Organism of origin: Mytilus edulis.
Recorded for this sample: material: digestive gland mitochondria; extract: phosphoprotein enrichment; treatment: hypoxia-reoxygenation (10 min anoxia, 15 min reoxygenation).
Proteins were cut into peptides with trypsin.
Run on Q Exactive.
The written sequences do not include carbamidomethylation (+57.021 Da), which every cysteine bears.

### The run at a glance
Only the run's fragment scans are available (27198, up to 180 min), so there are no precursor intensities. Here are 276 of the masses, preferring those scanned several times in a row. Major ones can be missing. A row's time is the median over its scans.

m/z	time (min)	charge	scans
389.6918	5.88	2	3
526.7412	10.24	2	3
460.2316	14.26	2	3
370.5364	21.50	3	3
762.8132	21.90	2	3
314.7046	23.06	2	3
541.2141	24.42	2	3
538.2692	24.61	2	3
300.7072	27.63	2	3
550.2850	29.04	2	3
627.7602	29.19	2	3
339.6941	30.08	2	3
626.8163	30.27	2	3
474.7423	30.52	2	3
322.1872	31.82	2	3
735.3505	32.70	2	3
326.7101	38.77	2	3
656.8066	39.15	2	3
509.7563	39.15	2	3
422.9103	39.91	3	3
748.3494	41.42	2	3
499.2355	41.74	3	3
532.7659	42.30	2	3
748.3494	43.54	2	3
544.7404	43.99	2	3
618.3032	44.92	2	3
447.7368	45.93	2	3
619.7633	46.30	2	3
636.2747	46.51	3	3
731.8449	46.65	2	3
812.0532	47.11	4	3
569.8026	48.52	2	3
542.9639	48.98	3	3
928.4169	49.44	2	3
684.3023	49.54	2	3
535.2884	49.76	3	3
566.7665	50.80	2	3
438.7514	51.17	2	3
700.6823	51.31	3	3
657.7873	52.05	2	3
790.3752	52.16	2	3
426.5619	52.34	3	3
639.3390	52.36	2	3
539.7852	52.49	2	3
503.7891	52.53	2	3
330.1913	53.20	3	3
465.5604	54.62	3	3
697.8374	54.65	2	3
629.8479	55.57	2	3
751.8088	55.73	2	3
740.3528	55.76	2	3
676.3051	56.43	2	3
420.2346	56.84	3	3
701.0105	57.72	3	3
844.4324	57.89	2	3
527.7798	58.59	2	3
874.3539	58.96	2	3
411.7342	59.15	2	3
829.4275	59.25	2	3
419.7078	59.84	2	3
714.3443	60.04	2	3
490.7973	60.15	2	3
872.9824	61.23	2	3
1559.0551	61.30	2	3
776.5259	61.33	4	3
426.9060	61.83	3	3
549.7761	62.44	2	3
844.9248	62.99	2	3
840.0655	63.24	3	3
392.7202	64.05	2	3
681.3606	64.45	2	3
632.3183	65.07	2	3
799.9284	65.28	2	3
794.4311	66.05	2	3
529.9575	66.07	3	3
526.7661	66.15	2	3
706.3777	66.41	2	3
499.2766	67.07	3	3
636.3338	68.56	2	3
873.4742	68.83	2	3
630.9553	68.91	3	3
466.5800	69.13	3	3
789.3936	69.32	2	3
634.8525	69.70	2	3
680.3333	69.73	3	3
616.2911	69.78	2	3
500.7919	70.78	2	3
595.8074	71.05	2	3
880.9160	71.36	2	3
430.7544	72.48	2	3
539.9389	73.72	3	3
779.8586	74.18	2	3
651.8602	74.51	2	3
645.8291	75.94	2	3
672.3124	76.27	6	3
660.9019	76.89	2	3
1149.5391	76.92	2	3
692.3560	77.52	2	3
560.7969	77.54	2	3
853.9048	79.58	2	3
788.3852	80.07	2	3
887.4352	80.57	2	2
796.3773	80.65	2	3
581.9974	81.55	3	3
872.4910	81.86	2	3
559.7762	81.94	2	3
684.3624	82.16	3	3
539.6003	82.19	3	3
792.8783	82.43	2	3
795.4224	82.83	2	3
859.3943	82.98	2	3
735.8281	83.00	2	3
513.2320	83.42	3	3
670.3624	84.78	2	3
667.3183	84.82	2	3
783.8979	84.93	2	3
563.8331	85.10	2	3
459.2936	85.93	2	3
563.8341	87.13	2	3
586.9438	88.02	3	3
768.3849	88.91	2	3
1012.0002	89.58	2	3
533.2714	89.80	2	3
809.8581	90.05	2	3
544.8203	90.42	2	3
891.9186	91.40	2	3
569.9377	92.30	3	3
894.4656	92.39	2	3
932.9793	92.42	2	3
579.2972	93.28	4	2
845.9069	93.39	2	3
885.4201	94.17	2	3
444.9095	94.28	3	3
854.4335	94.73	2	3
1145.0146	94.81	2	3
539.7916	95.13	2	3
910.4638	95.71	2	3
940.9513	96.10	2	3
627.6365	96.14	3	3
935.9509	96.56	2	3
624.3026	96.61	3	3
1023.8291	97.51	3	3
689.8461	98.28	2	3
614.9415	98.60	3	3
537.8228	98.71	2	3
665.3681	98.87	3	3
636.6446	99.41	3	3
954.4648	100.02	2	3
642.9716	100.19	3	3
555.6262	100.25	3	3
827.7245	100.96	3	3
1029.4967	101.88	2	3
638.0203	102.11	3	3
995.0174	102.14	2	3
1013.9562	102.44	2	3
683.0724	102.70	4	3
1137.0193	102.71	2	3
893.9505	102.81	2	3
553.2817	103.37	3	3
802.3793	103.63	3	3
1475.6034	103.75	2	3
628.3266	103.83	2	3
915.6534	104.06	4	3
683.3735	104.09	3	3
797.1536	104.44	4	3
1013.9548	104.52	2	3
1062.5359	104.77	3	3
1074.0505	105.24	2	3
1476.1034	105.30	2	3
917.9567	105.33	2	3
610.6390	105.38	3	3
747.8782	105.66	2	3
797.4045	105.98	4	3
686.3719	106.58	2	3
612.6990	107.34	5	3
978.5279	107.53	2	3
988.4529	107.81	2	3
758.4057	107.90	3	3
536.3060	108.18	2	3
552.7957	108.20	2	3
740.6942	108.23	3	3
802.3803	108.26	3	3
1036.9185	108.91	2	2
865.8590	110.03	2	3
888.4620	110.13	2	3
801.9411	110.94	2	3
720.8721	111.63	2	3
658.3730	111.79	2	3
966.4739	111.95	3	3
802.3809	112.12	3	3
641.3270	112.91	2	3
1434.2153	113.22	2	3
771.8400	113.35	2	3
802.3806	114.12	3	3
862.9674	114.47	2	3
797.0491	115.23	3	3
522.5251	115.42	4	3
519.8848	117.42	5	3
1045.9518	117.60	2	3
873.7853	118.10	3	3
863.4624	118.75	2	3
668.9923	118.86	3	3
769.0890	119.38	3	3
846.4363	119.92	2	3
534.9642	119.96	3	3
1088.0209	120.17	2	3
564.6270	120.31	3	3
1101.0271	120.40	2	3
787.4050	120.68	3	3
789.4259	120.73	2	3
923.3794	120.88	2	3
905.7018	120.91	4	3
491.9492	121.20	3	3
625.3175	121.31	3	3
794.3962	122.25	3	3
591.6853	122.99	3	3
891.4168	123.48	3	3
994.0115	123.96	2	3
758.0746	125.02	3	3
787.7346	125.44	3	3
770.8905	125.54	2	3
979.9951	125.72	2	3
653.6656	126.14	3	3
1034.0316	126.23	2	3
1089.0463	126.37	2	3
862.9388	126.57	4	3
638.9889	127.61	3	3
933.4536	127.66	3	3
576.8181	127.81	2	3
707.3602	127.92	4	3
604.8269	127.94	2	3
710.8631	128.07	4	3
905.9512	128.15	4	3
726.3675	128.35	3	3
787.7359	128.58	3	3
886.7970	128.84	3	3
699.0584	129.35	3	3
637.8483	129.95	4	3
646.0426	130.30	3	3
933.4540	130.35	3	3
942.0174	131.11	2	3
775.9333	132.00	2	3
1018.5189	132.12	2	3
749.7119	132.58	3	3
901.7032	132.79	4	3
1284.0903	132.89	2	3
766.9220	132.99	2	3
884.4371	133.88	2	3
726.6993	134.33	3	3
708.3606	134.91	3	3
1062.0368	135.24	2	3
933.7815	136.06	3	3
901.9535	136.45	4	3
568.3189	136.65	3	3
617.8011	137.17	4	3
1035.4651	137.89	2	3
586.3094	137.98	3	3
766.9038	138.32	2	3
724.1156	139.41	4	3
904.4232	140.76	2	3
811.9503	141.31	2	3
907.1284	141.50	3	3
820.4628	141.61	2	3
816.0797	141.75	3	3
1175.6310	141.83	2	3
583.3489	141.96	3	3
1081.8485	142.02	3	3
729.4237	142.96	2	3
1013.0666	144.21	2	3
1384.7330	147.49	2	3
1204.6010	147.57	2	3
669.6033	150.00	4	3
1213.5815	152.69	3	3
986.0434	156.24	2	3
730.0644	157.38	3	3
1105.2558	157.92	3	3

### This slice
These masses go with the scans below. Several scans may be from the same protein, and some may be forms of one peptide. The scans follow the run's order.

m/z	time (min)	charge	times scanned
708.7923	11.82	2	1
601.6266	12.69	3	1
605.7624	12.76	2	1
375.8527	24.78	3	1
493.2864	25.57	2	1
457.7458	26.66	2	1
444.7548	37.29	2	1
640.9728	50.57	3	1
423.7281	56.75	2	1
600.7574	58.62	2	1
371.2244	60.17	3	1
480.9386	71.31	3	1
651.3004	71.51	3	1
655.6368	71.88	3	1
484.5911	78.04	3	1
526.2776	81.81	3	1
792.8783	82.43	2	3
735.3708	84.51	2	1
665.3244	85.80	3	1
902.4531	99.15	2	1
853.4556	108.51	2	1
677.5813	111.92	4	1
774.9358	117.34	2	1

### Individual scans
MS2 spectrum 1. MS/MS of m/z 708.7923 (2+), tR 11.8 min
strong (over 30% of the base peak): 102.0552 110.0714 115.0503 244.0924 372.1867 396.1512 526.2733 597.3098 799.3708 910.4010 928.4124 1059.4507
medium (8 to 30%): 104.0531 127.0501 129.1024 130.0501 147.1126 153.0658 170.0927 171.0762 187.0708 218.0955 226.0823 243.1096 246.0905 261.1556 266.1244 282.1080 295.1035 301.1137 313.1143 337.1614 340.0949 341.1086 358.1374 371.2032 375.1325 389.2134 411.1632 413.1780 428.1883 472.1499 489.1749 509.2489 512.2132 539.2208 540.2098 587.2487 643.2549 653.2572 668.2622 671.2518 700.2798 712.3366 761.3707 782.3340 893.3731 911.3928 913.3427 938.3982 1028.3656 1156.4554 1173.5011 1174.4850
Annotation:
147.1126 → y1 +K
261.1556 → y2 +N
389.2134 → y3 +Q
526.2733 → y4 +H
597.3098 → y5 +A
712.3366 → y6 +D
799.3708 → y7 +S
928.4124 → y8 +E
1059.4507 → y9 +M
1173.5011 → y10 +N
587.2487 → y10^2
115.0503 → b2 +GG
244.0924 → b3 +E
358.1374 → b4 +N
489.1749 → b5 +M
1028.3656 → b10
129.1024 → y1-H2O
371.2032 → y3-H2O
372.1867 → y3-NH3
509.2489 → y4-NH3
782.3340 → y7-NH3
910.4010 → y8-H2O
911.3928 → y8-NH3
643.2549 → y11-NH3^2
226.0823 → b3-H2O
341.1086 → b4-NH3
472.1499 → b5-NH3
700.2798 → precursor-NH3^2
187.0708 → internal GE
218.0955 → internal NM-CO
243.1096 → internal QN
246.0905 → internal NM
266.1244 → internal HQ
301.1137 → internal GEN
337.1614 → internal AHQ
375.1325 → internal ENM
411.1632 → internal SDAH
102.0552 → imm E
104.0531 → imm M
110.0714 → imm H
Putative peptide: GGENMESDAHQNK, 0.99

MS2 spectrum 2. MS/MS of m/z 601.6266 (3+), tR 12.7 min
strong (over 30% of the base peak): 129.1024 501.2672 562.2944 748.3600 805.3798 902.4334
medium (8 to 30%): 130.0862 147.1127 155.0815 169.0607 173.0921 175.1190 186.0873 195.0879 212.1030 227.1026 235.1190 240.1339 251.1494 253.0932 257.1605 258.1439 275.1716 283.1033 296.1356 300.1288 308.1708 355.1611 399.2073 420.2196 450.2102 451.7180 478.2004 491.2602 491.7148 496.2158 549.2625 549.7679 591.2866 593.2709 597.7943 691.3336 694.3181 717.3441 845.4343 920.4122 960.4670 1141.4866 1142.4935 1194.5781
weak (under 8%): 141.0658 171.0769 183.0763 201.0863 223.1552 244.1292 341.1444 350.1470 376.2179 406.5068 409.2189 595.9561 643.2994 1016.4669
Annotation:
147.1127 → y1 +K
275.1716 → y2 +Q
501.2672 → y4 +PE
717.3441 → y6 +SE
845.4343 → y7 +K
960.4670 → y8 +D
549.2625 → y9^2 +H
1194.5781 → y10 +P
597.7943 → y10^2
201.0863 → b2 +EA
496.2158 → b5 +TGH
129.1024 → y1-H2O
130.0862 → y1-NH3
257.1605 → y2-H2O
258.1439 → y2-NH3
183.0763 → b2-H2O
341.1444 → b4-H2O
478.2004 → b5-H2O
591.2866 → b6-H2O
643.2994 → b12-NH3^2
691.3336 → b13-H2O^2
173.0921 → a2
595.9561 → precursor-NH3^3
296.1356 → internal TGH
308.1708 → internal GHL
350.1470 → internal PHD
355.1611 → internal PEQ
409.2189 → internal TGHL
694.3181 → internal PHDKSE
549.7679 → y9^2 isotope
Putative peptide: EATGHLPHDKSEPEQK, 0.99

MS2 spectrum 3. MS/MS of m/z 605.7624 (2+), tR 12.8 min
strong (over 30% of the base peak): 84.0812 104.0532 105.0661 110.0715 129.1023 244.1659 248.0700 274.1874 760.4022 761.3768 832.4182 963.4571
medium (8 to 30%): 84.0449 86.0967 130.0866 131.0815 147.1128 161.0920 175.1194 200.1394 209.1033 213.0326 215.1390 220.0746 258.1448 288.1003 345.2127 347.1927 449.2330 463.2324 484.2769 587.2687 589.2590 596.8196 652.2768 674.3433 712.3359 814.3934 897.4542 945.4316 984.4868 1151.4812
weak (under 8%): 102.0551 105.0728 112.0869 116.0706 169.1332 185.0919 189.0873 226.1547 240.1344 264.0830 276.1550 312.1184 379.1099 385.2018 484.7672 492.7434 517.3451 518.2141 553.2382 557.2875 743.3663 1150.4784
Annotation:
147.1128 → y1 +K
244.1659 → y2 +P
345.2127 → y3 +T
674.3433 → y6 +SNQ
761.3768 → y7 +S
832.4182 → y8 +A
963.4571 → y9 +M
248.0700 → b2 +SC
379.1099 → b3 +M
129.1023 → y1-H2O
130.0866 → y1-NH3
226.1547 → y2-H2O
743.3663 → y7-H2O
553.2382 → y10-H2O^2
220.0746 → a2
84.0449 → imm Q-NH3
84.0812 → imm K-NH3
104.0532 → imm M
Putative peptide: SCMASSNQTPK, 0.99

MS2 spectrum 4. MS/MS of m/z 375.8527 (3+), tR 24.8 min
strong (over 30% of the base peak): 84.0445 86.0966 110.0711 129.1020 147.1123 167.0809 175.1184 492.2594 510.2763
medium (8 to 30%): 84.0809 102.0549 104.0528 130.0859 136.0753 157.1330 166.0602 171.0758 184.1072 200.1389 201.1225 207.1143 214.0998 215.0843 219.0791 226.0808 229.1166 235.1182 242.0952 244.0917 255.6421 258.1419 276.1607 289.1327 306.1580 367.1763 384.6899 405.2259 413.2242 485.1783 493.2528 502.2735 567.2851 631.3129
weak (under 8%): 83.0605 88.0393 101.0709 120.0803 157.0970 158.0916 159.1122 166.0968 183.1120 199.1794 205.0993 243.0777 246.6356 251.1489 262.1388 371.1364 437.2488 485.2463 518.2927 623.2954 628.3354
Annotation:
175.1184 → y1 +R
413.2242 → y3 +HT
207.1143 → y3^2
510.2763 → y4 +P
255.6421 → y4^2
158.0916 → y1-NH3
493.2528 → y4-NH3
246.6356 → y4-H2O^2
242.0952 → b2-H2O
243.0777 → b2-NH3
371.1364 → b3-H2O
485.1783 → b4-H2O
101.0709 → a1
226.0808 → internal EN-H2O
235.1182 → internal PH
244.0917 → internal EN
84.0445 → imm E-H2O
86.0966 → imm L/I
102.0549 → imm E
104.0528 → imm M
110.0711 → imm H
Putative peptide: QMENIPHTR, 0.90

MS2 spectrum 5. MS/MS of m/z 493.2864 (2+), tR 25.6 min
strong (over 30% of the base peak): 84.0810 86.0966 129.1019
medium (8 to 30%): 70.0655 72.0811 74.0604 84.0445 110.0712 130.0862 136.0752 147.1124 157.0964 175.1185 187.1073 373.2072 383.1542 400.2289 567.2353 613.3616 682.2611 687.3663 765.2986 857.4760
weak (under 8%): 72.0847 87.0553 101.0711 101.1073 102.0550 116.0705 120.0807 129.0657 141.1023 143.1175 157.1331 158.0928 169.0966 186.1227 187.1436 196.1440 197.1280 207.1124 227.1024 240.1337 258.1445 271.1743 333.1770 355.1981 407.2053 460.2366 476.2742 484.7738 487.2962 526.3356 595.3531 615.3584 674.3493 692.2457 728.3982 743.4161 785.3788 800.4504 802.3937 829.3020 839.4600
Annotation:
147.1124 → y1 +K
373.2072 → y3 +PE
460.2366 → y4 +S
687.3663 → y7 +GGL
800.4504 → y8 +L
857.4760 → y9 +G
186.1227 → b2 +KG
526.3356 → b6
613.3616 → b7 +S
839.4600 → b9 +PE
129.1019 → y1-H2O
130.0862 → y1-NH3
258.1445 → y2-H2O
355.1981 → y3-H2O
169.0966 → b2-NH3
595.3531 → b7-H2O
101.1073 → a1
484.7738 → precursor-NH3^2
70.0655 → imm P
84.0445 → imm E-H2O
84.0810 → imm K-NH3
86.0966 → imm L/I
102.0550 → imm E
Putative peptide: KGLGGLSPEK, 0.99

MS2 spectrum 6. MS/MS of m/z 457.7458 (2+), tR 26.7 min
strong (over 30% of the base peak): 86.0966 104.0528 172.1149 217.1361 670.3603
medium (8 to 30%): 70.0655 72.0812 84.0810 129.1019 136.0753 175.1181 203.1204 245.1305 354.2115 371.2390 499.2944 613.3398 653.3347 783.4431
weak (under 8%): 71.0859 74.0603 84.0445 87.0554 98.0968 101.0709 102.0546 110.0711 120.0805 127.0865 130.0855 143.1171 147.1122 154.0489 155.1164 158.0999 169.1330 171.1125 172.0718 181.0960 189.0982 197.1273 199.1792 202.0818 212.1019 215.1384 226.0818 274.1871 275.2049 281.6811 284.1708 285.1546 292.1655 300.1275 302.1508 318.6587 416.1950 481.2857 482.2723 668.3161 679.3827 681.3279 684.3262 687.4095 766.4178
Annotation:
175.1181 → y1 +R
274.1871 → y2 +V
371.2390 → y3 +P
499.2944 → y4 +Q
613.3398 → y5 +N
670.3603 → y6 +G
783.4431 → y7 +L
245.1305 → b2 +ML
302.1508 → b3 +G
416.1950 → b4 +N
354.2115 → y3-NH3
481.2857 → y4-H2O
482.2723 → y4-NH3
653.3347 → y6-NH3
766.4178 → y7-NH3
217.1361 → a2
143.1171 → internal LG-CO
169.1330 → internal PV-CO
171.1125 → internal LG
172.0718 → internal GN
197.1273 → internal PV
285.1546 → internal LGN
300.1275 → internal GNQ
70.0655 → imm P
72.0812 → imm V
84.0445 → imm Q-NH3
86.0966 → imm L/I
87.0554 → imm N
101.0709 → imm Q
104.0528 → imm M
Putative peptide: MLGNQPVR, 0.99

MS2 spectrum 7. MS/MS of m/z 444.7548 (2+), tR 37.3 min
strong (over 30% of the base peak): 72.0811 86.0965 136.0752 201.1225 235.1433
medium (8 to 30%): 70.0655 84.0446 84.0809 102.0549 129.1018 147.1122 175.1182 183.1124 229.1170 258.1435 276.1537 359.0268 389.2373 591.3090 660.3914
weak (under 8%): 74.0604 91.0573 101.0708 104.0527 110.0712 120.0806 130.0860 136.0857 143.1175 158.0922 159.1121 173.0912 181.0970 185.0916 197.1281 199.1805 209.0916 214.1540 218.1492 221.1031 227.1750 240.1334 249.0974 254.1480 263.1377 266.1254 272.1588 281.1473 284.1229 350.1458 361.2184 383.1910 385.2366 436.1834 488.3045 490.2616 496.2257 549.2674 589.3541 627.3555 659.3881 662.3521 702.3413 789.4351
Annotation:
147.1122 → y1 +K
276.1537 → y2 +E
389.2373 → y3 +L
488.3045 → y4 +V
589.3541 → y5 +T
660.3914 → y6 +A
789.4351 → y7 +E
229.1170 → b2 +VE
129.1018 → y1-H2O
130.0860 → y1-NH3
258.1435 → y2-H2O
383.1910 → b4-H2O
201.1225 → a2
272.1588 → a3
173.0912 → internal AT
72.0811 → imm V
74.0604 → imm T
84.0446 → imm E-H2O
84.0809 → imm K-NH3
86.0965 → imm L/I
102.0549 → imm E
Putative peptide: VEATVLEK, 0.99

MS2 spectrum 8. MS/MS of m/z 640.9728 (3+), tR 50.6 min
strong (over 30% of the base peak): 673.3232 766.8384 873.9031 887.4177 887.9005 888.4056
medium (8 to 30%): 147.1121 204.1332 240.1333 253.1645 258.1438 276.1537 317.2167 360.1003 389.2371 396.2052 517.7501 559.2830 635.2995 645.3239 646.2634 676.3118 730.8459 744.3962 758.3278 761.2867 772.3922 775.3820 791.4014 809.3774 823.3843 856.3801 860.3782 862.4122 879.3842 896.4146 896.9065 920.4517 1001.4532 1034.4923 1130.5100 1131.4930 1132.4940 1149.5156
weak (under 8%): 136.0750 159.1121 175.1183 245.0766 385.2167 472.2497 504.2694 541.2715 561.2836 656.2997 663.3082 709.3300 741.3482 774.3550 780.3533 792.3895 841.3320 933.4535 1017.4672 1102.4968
Annotation:
147.1121 → y1 +K
276.1537 → y2 +E
389.2371 → y3 +I
504.2694 → y4 +D
791.4014 → y6 +MR
396.2052 → y6^2
920.4517 → y7 +E
1034.4923 → y8 +N
517.7501 → y8^2
1149.5156 → y9 +D
385.2167 → b3 +LRD
472.2497 → b4 +S
559.2830 → b5 +S
673.3232 → b6 +N
772.3922 → b7 +V
887.4177 → b8 +D
1001.4532 → b9 +N
1130.5100 → b10 +E
709.3300 → b12^2 +MR
766.8384 → b13^2 +D
823.3843 → b14^2 +I
887.9005 → b15^2 +E
258.1438 → y2-H2O
1017.4672 → y8-NH3
1131.4930 → y9-H2O
1132.4940 → y9-NH3
253.1645 → b2-NH3
541.2715 → b5-H2O
656.2997 → b6-NH3
758.3278 → b13-NH3^2
879.3842 → b15-NH3^2
645.3239 → a6
744.3962 → a7
635.2995 → precursor-NH3^3
888.4056 → b15^2 isotope
Putative peptide: LRDSSNVDNEMRDIEK, 0.99

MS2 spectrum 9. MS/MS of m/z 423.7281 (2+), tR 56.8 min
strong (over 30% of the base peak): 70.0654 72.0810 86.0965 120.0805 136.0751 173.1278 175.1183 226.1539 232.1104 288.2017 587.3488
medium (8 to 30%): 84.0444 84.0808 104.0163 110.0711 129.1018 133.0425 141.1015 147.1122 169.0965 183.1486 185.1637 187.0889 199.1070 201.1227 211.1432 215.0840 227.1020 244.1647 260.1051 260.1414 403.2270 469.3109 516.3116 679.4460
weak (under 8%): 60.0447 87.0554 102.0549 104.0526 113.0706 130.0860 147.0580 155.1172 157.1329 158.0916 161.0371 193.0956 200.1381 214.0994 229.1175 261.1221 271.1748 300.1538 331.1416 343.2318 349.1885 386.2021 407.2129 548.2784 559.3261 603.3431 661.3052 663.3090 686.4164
Annotation:
175.1183 → y1 +R
288.2017 → y2 +L
403.2270 → y3 +D
516.3116 → y4 +I
587.3488 → y5 +A
686.4164 → y6 +V
260.1051 → b2 +CV
331.1416 → b3 +A
158.0916 → y1-NH3
271.1748 → y2-NH3
386.2021 → y3-NH3
133.0425 → a1
232.1104 → a2
201.1227 → internal ID-CO
229.1175 → internal ID
300.1538 → internal AID
72.0810 → imm V
86.0965 → imm L/I
Putative peptide: CVAIDLR, 0.99

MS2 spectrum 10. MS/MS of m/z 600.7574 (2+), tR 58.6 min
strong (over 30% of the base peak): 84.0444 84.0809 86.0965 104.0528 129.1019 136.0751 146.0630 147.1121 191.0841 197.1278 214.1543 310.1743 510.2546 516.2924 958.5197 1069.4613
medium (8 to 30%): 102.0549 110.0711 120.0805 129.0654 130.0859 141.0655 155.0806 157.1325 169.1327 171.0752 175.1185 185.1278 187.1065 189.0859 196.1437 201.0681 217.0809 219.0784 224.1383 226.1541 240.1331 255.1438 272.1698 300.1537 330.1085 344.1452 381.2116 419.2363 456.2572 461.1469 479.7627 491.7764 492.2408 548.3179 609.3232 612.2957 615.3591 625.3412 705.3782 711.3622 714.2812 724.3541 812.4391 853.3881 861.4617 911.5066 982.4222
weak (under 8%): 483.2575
Annotation:
147.1121 → y1 +K
310.1743 → y2 +Y
381.2116 → y3 +A
510.2546 → y4 +E
609.3232 → y5 +V
724.3541 → y6 +D
853.3881 → y7 +E
982.4222 → y8 +E
1069.4613 → y9 +S
219.0784 → b2 +MS
129.1019 → y1-H2O
130.0859 → y1-NH3
492.2408 → y4-H2O
201.0681 → b2-H2O
330.1085 → b3-H2O
191.0841 → a2
300.1537 → internal VEA
344.1452 → internal EDV
461.1469 → internal SEED
84.0444 → imm E-H2O
84.0809 → imm K-NH3
102.0549 → imm E
104.0528 → imm M
136.0751 → imm Y
Putative peptide: MSEEDVEAYK, 0.99

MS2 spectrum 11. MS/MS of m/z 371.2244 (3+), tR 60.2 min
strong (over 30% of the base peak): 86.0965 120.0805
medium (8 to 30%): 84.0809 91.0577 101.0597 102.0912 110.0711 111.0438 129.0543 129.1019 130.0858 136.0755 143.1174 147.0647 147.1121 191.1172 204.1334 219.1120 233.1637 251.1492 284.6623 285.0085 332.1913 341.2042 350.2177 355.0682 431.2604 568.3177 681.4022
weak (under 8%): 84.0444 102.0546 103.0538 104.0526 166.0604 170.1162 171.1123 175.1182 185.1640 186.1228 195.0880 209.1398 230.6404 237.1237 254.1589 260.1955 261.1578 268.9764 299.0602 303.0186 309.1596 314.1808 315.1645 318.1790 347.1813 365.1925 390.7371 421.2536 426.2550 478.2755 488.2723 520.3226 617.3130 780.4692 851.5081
Annotation:
147.1121 → y1 +K
204.1334 → y2 +G
568.3177 → y5 +HVQ
284.6623 → y5^2
851.5081 → y8 +AVI
426.2550 → y8^2
261.1578 → b2 +LF
332.1913 → b3 +A
431.2604 → b4 +V
681.4022 → b6 +IH
341.2042 → b6^2
780.4692 → b7 +V
390.7371 → b7^2
129.1019 → y1-H2O
130.0858 → y1-NH3
186.1228 → y2-H2O
315.1645 → y3-NH3
314.1808 → b3-H2O
233.1637 → a2
143.1174 → internal AV-CO
171.1123 → internal AV
191.1172 → internal FA-CO
219.1120 → internal FA
251.1492 → internal IH
318.1790 → internal FAV
350.2177 → internal VIH
365.1925 → internal HVQ
421.2536 → internal AVIH
478.2755 → internal IHVQ
84.0444 → imm Q-NH3
84.0809 → imm K-NH3
86.0965 → imm L/I
110.0711 → imm H
120.0805 → imm F
Putative peptide: LFAVIHVQGK, 0.99

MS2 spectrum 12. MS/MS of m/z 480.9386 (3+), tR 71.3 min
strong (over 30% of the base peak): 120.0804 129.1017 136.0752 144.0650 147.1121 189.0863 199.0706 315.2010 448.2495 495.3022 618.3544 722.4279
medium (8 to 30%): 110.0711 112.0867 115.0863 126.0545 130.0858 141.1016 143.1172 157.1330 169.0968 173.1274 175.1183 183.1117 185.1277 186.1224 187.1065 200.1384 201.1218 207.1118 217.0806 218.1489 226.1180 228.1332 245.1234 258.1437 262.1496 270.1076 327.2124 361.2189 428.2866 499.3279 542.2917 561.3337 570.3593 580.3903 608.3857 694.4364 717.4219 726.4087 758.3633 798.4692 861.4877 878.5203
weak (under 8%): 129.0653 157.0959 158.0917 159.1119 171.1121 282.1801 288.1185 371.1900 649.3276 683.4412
Annotation:
147.1121 → y1 +K
218.1489 → y2 +A
315.2010 → y3 +P
428.2866 → y4 +L
570.3593 → y6 +AA
683.4412 → y7 +L
798.4692 → y8 +D
217.0806 → b2 +DT
288.1185 → b3 +A
758.3633 → b7
129.1017 → y1-H2O
130.0858 → y1-NH3
200.1384 → y2-H2O
201.1218 → y2-NH3
199.0706 → b2-H2O
270.1076 → b3-H2O
189.0863 → a2
282.1801 → internal ALP
371.1900 → internal DLAA
Putative peptide: DTALNKDLAALPAK, 0.99

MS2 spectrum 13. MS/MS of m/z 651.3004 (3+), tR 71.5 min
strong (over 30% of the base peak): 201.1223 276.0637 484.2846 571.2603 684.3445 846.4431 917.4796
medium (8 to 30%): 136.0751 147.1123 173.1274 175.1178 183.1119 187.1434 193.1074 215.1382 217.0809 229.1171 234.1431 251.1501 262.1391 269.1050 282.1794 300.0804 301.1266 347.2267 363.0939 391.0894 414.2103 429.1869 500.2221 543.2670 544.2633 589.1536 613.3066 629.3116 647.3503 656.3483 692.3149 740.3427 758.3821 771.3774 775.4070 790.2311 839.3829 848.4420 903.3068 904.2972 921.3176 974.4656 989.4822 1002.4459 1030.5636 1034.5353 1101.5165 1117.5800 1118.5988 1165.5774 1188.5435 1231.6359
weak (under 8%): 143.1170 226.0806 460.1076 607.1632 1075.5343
Annotation:
147.1123 → y1 +K
234.1431 → y2 +S
347.2267 → y3 +I
484.2846 → y4 +H
647.3503 → y5 +Y
775.4070 → y6 +Q
846.4431 → y7 +A
917.4796 → y8 +A
1030.5636 → y9 +I
1231.6359 → y11 +NS
229.1171 → b2 +ID
921.3176 → b8
758.3821 → y6-NH3
903.3068 → b8-H2O
904.2972 → b8-NH3
201.1223 → a2
217.0809 → internal SE
251.1501 → internal HI
276.0637 → internal DC
301.1266 → internal YH
363.0939 → internal CDS
391.0894 → internal DCD
414.2103 → internal YHI
429.1869 → internal QYH
500.2221 → internal AQYH
136.0751 → imm Y
Putative peptide: IDCDSENSIAAQYHISK with an M+1 precursor, 0.99

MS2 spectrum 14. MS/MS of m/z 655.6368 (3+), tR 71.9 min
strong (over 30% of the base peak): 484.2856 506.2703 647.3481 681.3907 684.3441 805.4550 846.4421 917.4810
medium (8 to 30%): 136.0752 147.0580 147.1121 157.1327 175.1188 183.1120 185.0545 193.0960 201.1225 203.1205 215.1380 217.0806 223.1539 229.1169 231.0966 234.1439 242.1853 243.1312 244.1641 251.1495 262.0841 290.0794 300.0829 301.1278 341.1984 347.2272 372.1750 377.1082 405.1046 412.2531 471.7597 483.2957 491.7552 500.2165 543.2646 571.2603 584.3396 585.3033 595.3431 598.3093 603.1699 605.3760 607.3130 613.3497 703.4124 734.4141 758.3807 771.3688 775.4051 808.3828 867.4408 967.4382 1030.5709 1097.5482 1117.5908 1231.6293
Annotation: none
Putative peptide: no peptide assigned

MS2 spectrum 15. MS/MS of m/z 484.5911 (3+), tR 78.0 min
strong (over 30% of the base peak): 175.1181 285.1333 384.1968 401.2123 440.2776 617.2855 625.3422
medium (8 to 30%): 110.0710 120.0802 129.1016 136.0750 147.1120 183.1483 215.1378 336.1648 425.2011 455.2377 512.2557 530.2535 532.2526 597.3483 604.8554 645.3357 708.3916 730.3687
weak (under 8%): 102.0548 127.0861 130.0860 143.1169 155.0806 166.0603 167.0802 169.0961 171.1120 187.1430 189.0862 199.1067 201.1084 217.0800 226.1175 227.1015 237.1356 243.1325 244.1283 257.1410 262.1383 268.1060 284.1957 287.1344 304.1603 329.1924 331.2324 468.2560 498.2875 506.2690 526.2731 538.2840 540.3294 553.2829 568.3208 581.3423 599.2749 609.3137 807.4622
Annotation:
175.1181 → y1 +R
304.1603 → y2 +E
401.2123 → y3 +P
201.1084 → y3^2
530.2535 → y4 +E
617.2855 → y5 +S
730.3687 → y6 +I
285.1333 → b2 +FH
384.1968 → b3 +V
455.2377 → b4 +A
568.3208 → b5 +I
625.3422 → b6 +G
287.1344 → y2-NH3
599.2749 → y5-H2O
257.1410 → a2
540.3294 → a5
597.3483 → a6
127.0861 → internal GP-CO
143.1169 → internal VA-CO
155.0806 → internal GP
171.1120 → internal VA
189.0862 → internal SE-CO
199.1067 → internal EP-CO
217.0800 → internal SE
227.1015 → internal EP
237.1356 → internal HV
284.1957 → internal VAI
102.0548 → imm E
110.0710 → imm H
120.0802 → imm F
Putative peptide: FHVAIGPISEPER, 0.99

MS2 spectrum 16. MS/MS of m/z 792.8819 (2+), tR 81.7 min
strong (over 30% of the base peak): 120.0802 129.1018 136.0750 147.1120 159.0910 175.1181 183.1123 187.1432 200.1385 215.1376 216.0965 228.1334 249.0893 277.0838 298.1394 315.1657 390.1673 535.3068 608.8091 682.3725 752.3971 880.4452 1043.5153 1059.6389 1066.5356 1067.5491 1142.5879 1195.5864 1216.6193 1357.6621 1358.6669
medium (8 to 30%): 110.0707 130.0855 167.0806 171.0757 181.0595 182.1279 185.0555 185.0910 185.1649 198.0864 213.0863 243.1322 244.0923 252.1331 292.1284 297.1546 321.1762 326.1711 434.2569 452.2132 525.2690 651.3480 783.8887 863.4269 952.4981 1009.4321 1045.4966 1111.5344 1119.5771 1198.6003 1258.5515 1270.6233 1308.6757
Annotation:
147.1120 → y1 +K
434.2569 → y4 +SSL
535.3068 → y5 +T
682.3725 → y6 +F
952.4981 → y9 +GNV
1066.5356 → y10 +N
1195.5864 → y11 +E
1308.6757 → y12 +L
277.0838 → b2 +M[Oxidation]E
390.1673 → b3 +L
129.1018 → y1-H2O
130.0855 → y1-NH3
525.2690 → y10-NH3^2
213.0863 → b2-CH4SO
326.1711 → b3-CH4SO
249.0893 → a2
120.0802 → imm F
Putative peptide: M[Oxidation]ELENGNVFTSSLK, 0.99
Looks chimeric with: QVSQVYQTIEFSR, 2+, precursor 792.90. Ions: y1 175.1181, b2 228.1334, b3 315.1657, y7 880.4452, y8 1043.5153, y11 1357.6621

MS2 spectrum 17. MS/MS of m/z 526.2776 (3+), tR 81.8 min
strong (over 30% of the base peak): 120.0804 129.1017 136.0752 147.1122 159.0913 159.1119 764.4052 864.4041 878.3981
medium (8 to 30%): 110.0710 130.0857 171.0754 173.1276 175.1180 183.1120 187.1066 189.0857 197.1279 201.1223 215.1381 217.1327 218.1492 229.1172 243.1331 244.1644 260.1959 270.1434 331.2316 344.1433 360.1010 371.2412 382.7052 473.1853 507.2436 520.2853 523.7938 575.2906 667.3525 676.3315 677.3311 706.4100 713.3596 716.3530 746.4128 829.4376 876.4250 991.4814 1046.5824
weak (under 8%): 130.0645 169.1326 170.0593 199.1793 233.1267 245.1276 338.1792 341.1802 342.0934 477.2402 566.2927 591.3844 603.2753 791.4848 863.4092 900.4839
Annotation:
147.1122 → y1 +K
218.1492 → y2 +A
331.2316 → y3 +L
591.3844 → y5 +FI
706.4100 → y6 +D
1046.5824 → y9 +PDK
523.7938 → y9^2
129.1017 → y1-H2O
130.0857 → y1-NH3
201.1223 → y2-NH3
120.0804 → imm F
Putative peptide: NSTDIPDKDFILAK, 0.90

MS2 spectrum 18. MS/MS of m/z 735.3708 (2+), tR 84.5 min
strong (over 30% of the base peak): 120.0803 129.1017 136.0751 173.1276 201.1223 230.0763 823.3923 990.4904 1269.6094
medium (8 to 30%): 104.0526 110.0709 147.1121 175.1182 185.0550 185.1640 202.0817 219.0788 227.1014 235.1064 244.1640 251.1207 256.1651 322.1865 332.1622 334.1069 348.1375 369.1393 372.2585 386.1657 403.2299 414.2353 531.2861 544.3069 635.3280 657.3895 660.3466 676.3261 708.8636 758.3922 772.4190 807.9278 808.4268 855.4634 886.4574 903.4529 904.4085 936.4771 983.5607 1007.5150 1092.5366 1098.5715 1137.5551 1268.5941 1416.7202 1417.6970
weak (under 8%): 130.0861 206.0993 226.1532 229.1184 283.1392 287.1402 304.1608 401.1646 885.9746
Annotation:
147.1121 → y1 +K
244.1640 → y2 +P
372.2585 → y3 +K
544.3069 → y5 +GD
657.3895 → y6 +L
772.4190 → y7 +D
903.4529 → y8 +M
990.4904 → y9 +S
1137.5551 → y10 +F
1268.5941 → y11 +M
201.1223 → b2 +TV
332.1622 → b3 +M
129.1017 → y1-H2O
130.0861 → y1-NH3
226.1532 → y2-H2O
173.1276 → a2
334.1069 → internal SMD
401.1646 → internal DLGD
414.2353 → internal LGDK
104.0526 → imm M
120.0803 → imm F
Putative peptide: TVMFSMDLGDKPK with an M+1 precursor, 0.90

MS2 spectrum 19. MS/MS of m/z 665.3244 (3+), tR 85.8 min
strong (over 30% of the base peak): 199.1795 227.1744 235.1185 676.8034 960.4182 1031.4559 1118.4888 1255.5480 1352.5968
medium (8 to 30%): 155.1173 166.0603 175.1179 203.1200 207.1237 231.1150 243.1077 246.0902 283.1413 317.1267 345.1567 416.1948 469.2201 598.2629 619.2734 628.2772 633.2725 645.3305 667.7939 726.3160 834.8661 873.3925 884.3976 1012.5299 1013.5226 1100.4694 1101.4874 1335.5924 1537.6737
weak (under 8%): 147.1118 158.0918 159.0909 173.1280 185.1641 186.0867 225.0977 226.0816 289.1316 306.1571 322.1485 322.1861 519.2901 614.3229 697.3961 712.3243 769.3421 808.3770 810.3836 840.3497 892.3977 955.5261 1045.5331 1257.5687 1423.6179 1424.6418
Annotation: none
Putative peptide: unidentified

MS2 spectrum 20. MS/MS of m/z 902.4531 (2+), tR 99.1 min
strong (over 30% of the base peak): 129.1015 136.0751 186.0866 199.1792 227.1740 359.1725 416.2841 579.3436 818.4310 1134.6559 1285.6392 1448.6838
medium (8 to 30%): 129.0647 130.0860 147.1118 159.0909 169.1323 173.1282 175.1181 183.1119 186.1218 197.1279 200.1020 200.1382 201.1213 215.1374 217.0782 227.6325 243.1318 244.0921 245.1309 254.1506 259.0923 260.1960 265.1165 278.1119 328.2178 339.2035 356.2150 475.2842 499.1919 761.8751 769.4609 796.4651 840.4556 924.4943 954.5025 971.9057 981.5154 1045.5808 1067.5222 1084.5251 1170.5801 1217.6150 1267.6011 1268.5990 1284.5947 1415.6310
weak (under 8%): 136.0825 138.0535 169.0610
Annotation:
147.1118 → y1 +K
260.1960 → y2 +I
416.2841 → y4 +GV
579.3436 → y5 +Y
840.4556 → y7 +FN
954.5025 → y8 +N
1170.5801 → y10 +SE
227.1740 → b2 +LL
356.2150 → b3 +E
129.1015 → y1-H2O
130.0860 → y1-NH3
1267.6011 → y11-NH3
199.1792 → a2
328.2178 → a3
136.0751 → imm Y
1268.5990 → y11-NH3 isotope
Putative peptide: LLEYNSENFNYGVIK with an M+1 precursor, 0.99

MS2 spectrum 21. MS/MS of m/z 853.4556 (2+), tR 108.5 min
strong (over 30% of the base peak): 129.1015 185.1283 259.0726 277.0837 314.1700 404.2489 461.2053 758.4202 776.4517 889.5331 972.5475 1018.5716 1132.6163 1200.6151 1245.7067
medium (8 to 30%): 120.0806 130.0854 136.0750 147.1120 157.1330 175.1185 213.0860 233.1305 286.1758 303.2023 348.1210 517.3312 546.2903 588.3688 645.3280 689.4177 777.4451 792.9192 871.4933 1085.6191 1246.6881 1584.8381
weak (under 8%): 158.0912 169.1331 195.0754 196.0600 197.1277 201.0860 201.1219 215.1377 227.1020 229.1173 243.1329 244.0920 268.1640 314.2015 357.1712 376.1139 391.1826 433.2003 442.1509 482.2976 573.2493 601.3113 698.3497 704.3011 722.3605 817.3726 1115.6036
Annotation:
147.1120 → y1 +K
303.2023 → y3 +GV
404.2489 → y4 +T
517.3312 → y5 +L
588.3688 → y6 +A
689.4177 → y7 +T
776.4517 → y8 +S
889.5331 → y9 +L
1018.5716 → y10 +E
1132.6163 → y11 +N
1245.7067 → y12 +I
185.1283 → b2 +LA
314.1700 → b3 +E
461.2053 → b4 +M[Oxidation]
817.3726 → b7 +INE
129.1015 → y1-H2O
130.0854 → y1-NH3
157.1330 → a2
286.1758 → a3
197.1277 → internal LT-H2O
201.0860 → internal AE
201.1219 → internal LS
215.1377 → internal LT
243.1329 → internal EL
244.0920 → internal NE
259.0726 → internal EM[Oxidation]-H2O
277.0837 → internal EM[Oxidation]
348.1210 → internal AEM[Oxidation]
Putative peptide: LAEM[Oxidation]INELSTALTGVK, 0.99

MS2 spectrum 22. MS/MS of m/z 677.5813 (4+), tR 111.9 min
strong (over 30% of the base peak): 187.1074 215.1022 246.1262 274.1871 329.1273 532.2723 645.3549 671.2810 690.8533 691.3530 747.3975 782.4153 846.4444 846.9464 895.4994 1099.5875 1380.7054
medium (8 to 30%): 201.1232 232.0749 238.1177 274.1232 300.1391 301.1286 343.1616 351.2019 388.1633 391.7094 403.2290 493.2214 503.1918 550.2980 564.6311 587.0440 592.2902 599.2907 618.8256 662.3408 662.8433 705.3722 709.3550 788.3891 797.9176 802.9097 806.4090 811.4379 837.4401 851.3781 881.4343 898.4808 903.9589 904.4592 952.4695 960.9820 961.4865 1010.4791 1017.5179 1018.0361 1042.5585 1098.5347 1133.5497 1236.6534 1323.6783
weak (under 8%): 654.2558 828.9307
Annotation:
274.1871 → y2 +VR
403.2290 → y3 +E
532.2723 → y4 +E
645.3549 → y5 +L
782.4153 → y6 +H
391.7094 → y6^2
895.4994 → y7 +I
1042.5585 → y8 +F
1099.5875 → y9 +G
550.2980 → y9^2
1236.6534 → y10 +H
618.8256 → y10^2
1323.6783 → y11 +S
662.3408 → y11^2
1380.7054 → y12 +G
690.8533 → y12^2
747.3975 → y13^2 +L
797.9176 → y14^2 +T
846.4444 → y15^2 +P
564.6311 → y15^3
903.9589 → y16^2 +D
960.9820 → y17^2 +N
1017.5179 → y18^2 +L
215.1022 → b2 +DV
837.4401 → y15-H2O^2
952.4695 → y17-NH3^2
187.1074 → a2
232.0749 → internal AC
246.1262 → internal CL-CO
274.1232 → internal CL
300.1391 → internal MPA
329.1273 → internal PAC
343.1616 → internal LND
388.1633 → internal CLN
503.1918 → internal CLND
671.2810 → internal PACLND
662.8433 → y11^2 isotope
691.3530 → y12^2 isotope
846.9464 → y15^2 isotope
904.4592 → y16^2 isotope
961.4865 → y17^2 isotope
Putative peptide: DVMPACLNDPTLGSHGFIHLEEVR, 0.99

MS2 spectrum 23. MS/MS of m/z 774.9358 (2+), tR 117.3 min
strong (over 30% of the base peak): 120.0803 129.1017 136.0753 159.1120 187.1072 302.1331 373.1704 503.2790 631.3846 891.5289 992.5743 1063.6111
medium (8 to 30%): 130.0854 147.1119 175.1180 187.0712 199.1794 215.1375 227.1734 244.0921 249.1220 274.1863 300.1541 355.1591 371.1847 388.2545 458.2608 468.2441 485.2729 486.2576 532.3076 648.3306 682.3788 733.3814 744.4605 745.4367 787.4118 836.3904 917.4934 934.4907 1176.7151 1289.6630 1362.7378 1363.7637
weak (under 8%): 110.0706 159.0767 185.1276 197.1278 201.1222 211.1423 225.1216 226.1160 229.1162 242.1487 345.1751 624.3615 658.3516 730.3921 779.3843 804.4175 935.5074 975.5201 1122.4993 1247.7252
Annotation:
147.1119 → y1 +K
388.2545 → y3 +QI
503.2790 → y4 +D
631.3846 → y5 +K
744.4605 → y6 +I
891.5289 → y7 +F
992.5743 → y8 +T
1063.6111 → y9 +A
532.3076 → y9^2
1176.7151 → y10 +L
1247.7252 → y11 +A
624.3615 → y11^2
1362.7378 → y12 +D
187.1072 → b2 +SV
302.1331 → b3 +D
373.1704 → b4 +A
486.2576 → b5 +L
1289.6630 → b12
129.1017 → y1-H2O
130.0854 → y1-NH3
485.2729 → y4-H2O
355.1591 → b4-H2O
468.2441 → b5-H2O
159.1120 → a2
345.1751 → a4
458.2608 → a5
159.0767 → internal DA-CO
185.1276 → internal AL
187.0712 → internal DA
242.1487 → internal QI
244.0921 → internal DQ
249.1220 → internal TF
300.1541 → internal DAL
120.0803 → imm F
Putative peptide: SVDALATFIKDQIK, 0.99

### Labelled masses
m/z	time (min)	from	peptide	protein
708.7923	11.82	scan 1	GGENMESDAHQNK	TMED2 (A0A8S3VIF2)
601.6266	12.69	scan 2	EATGHLPHDKSEPEQK	Thioredoxin domain-containing protein (A0A8S3T177)
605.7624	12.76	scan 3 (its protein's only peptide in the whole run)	SCMASSNQTPK	DED domain-containing protein (A0A8S3TK12) (rests on one peptide)
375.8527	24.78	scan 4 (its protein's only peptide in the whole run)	QMENIPHTR	Uncharacterized protein (A0A8S3UZH9) (rests on one peptide)
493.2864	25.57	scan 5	KGLGGLSPEK	Uncharacterized protein (A0A8S3QTW6)
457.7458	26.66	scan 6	MLGNQPVR	SLC2A13 (A0A8S3UT14)
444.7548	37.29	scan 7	VEATVLEK	Large ribosomal subunit protein bL21m (A0A8S3QZS1)
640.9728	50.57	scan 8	LRDSSNVDNEMRDIEK	SLC2A13 (A0A8S3UT14)
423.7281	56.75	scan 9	CVAIDLR	EPHX4 (A0A8S3ULQ1)
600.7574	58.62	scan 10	MSEEDVEAYK	EPHX4 (A0A8S3ULQ1)
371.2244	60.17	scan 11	LFAVIHVQGK	Large ribosomal subunit protein bL21m (A0A8S3QZS1)
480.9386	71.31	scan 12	DTALNKDLAALPAK	EPHX4 (A0A8S3ULQ1)
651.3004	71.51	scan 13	IDCDSENSIAAQYHISK with an M+1 precursor	Thioredoxin domain-containing protein (A0A8S3T177)
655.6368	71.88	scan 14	unlabelled	-
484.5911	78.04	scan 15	FHVAIGPISEPER	Thioredoxin domain-containing protein (A0A8S3T177)
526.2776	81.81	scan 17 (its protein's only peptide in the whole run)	NSTDIPDKDFILAK	3-hydroxyisobutyryl-CoA hydrolase, mitochondrial (A0A8S3SXG5) (rests on one peptide)
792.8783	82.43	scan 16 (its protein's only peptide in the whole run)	M[Oxidation]ELENGNVFTSSLK	Uncharacterized protein (A0A8S3R6W1) (rests on one peptide)
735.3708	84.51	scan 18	TVMFSMDLGDKPK with an M+1 precursor	TMED2 (A0A8S3VIF2)
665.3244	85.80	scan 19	unlabelled	-
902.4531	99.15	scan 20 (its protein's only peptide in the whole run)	LLEYNSENFNYGVIK with an M+1 precursor	DED domain-containing protein (A0A8S3TK12) (rests on one peptide)
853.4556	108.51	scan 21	LAEM[Oxidation]INELSTALTGVK	TMED2 (A0A8S3VIF2)
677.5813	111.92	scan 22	DVMPACLNDPTLGSHGFIHLEEVR	EPHX4 (A0A8S3ULQ1)
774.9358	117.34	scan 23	SVDALATFIKDQIK	Thioredoxin domain-containing protein (A0A8S3T177)

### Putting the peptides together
- Scans 1, 18 and 21: 3 peptides of TMED2 (MEDL_67900, A0A8S3VIF2). These scans cover residues 108-149 of its 205 residues.
- Scans 2, 13, 15 and 23: 4 peptides of Thioredoxin domain-containing protein (MEDL_37520, A0A8S3T177). These scans cover residues 89-105, 127-140, 210-222 and 403-418 of its 447 residues.
- Scans 3 and 20: 2 peptides of DED domain-containing protein (MEDL_44662, A0A8S3TK12). These scans cover residues 263-273 and 702-716 of its 878 residues.
- Scans 6 and 8: 2 peptides of SLC2A13 (MEDL_59130, A0A8S3UT14). These scans cover residues 225-240 and 260-267 of its 351 residues.
- Scans 7 and 11: 2 peptides of Large ribosomal subunit protein bL21m (MEDL_16550, A0A8S3QZS1). These scans cover residues 101-110 and 162-169 of its 212 residues.
- Scans 9, 10, 12 and 22: 4 peptides of EPHX4 (MEDL_55303, A0A8S3ULQ1). These scans cover residues 24-47, 87-93, 227-236 and 280-293 of its 328 residues.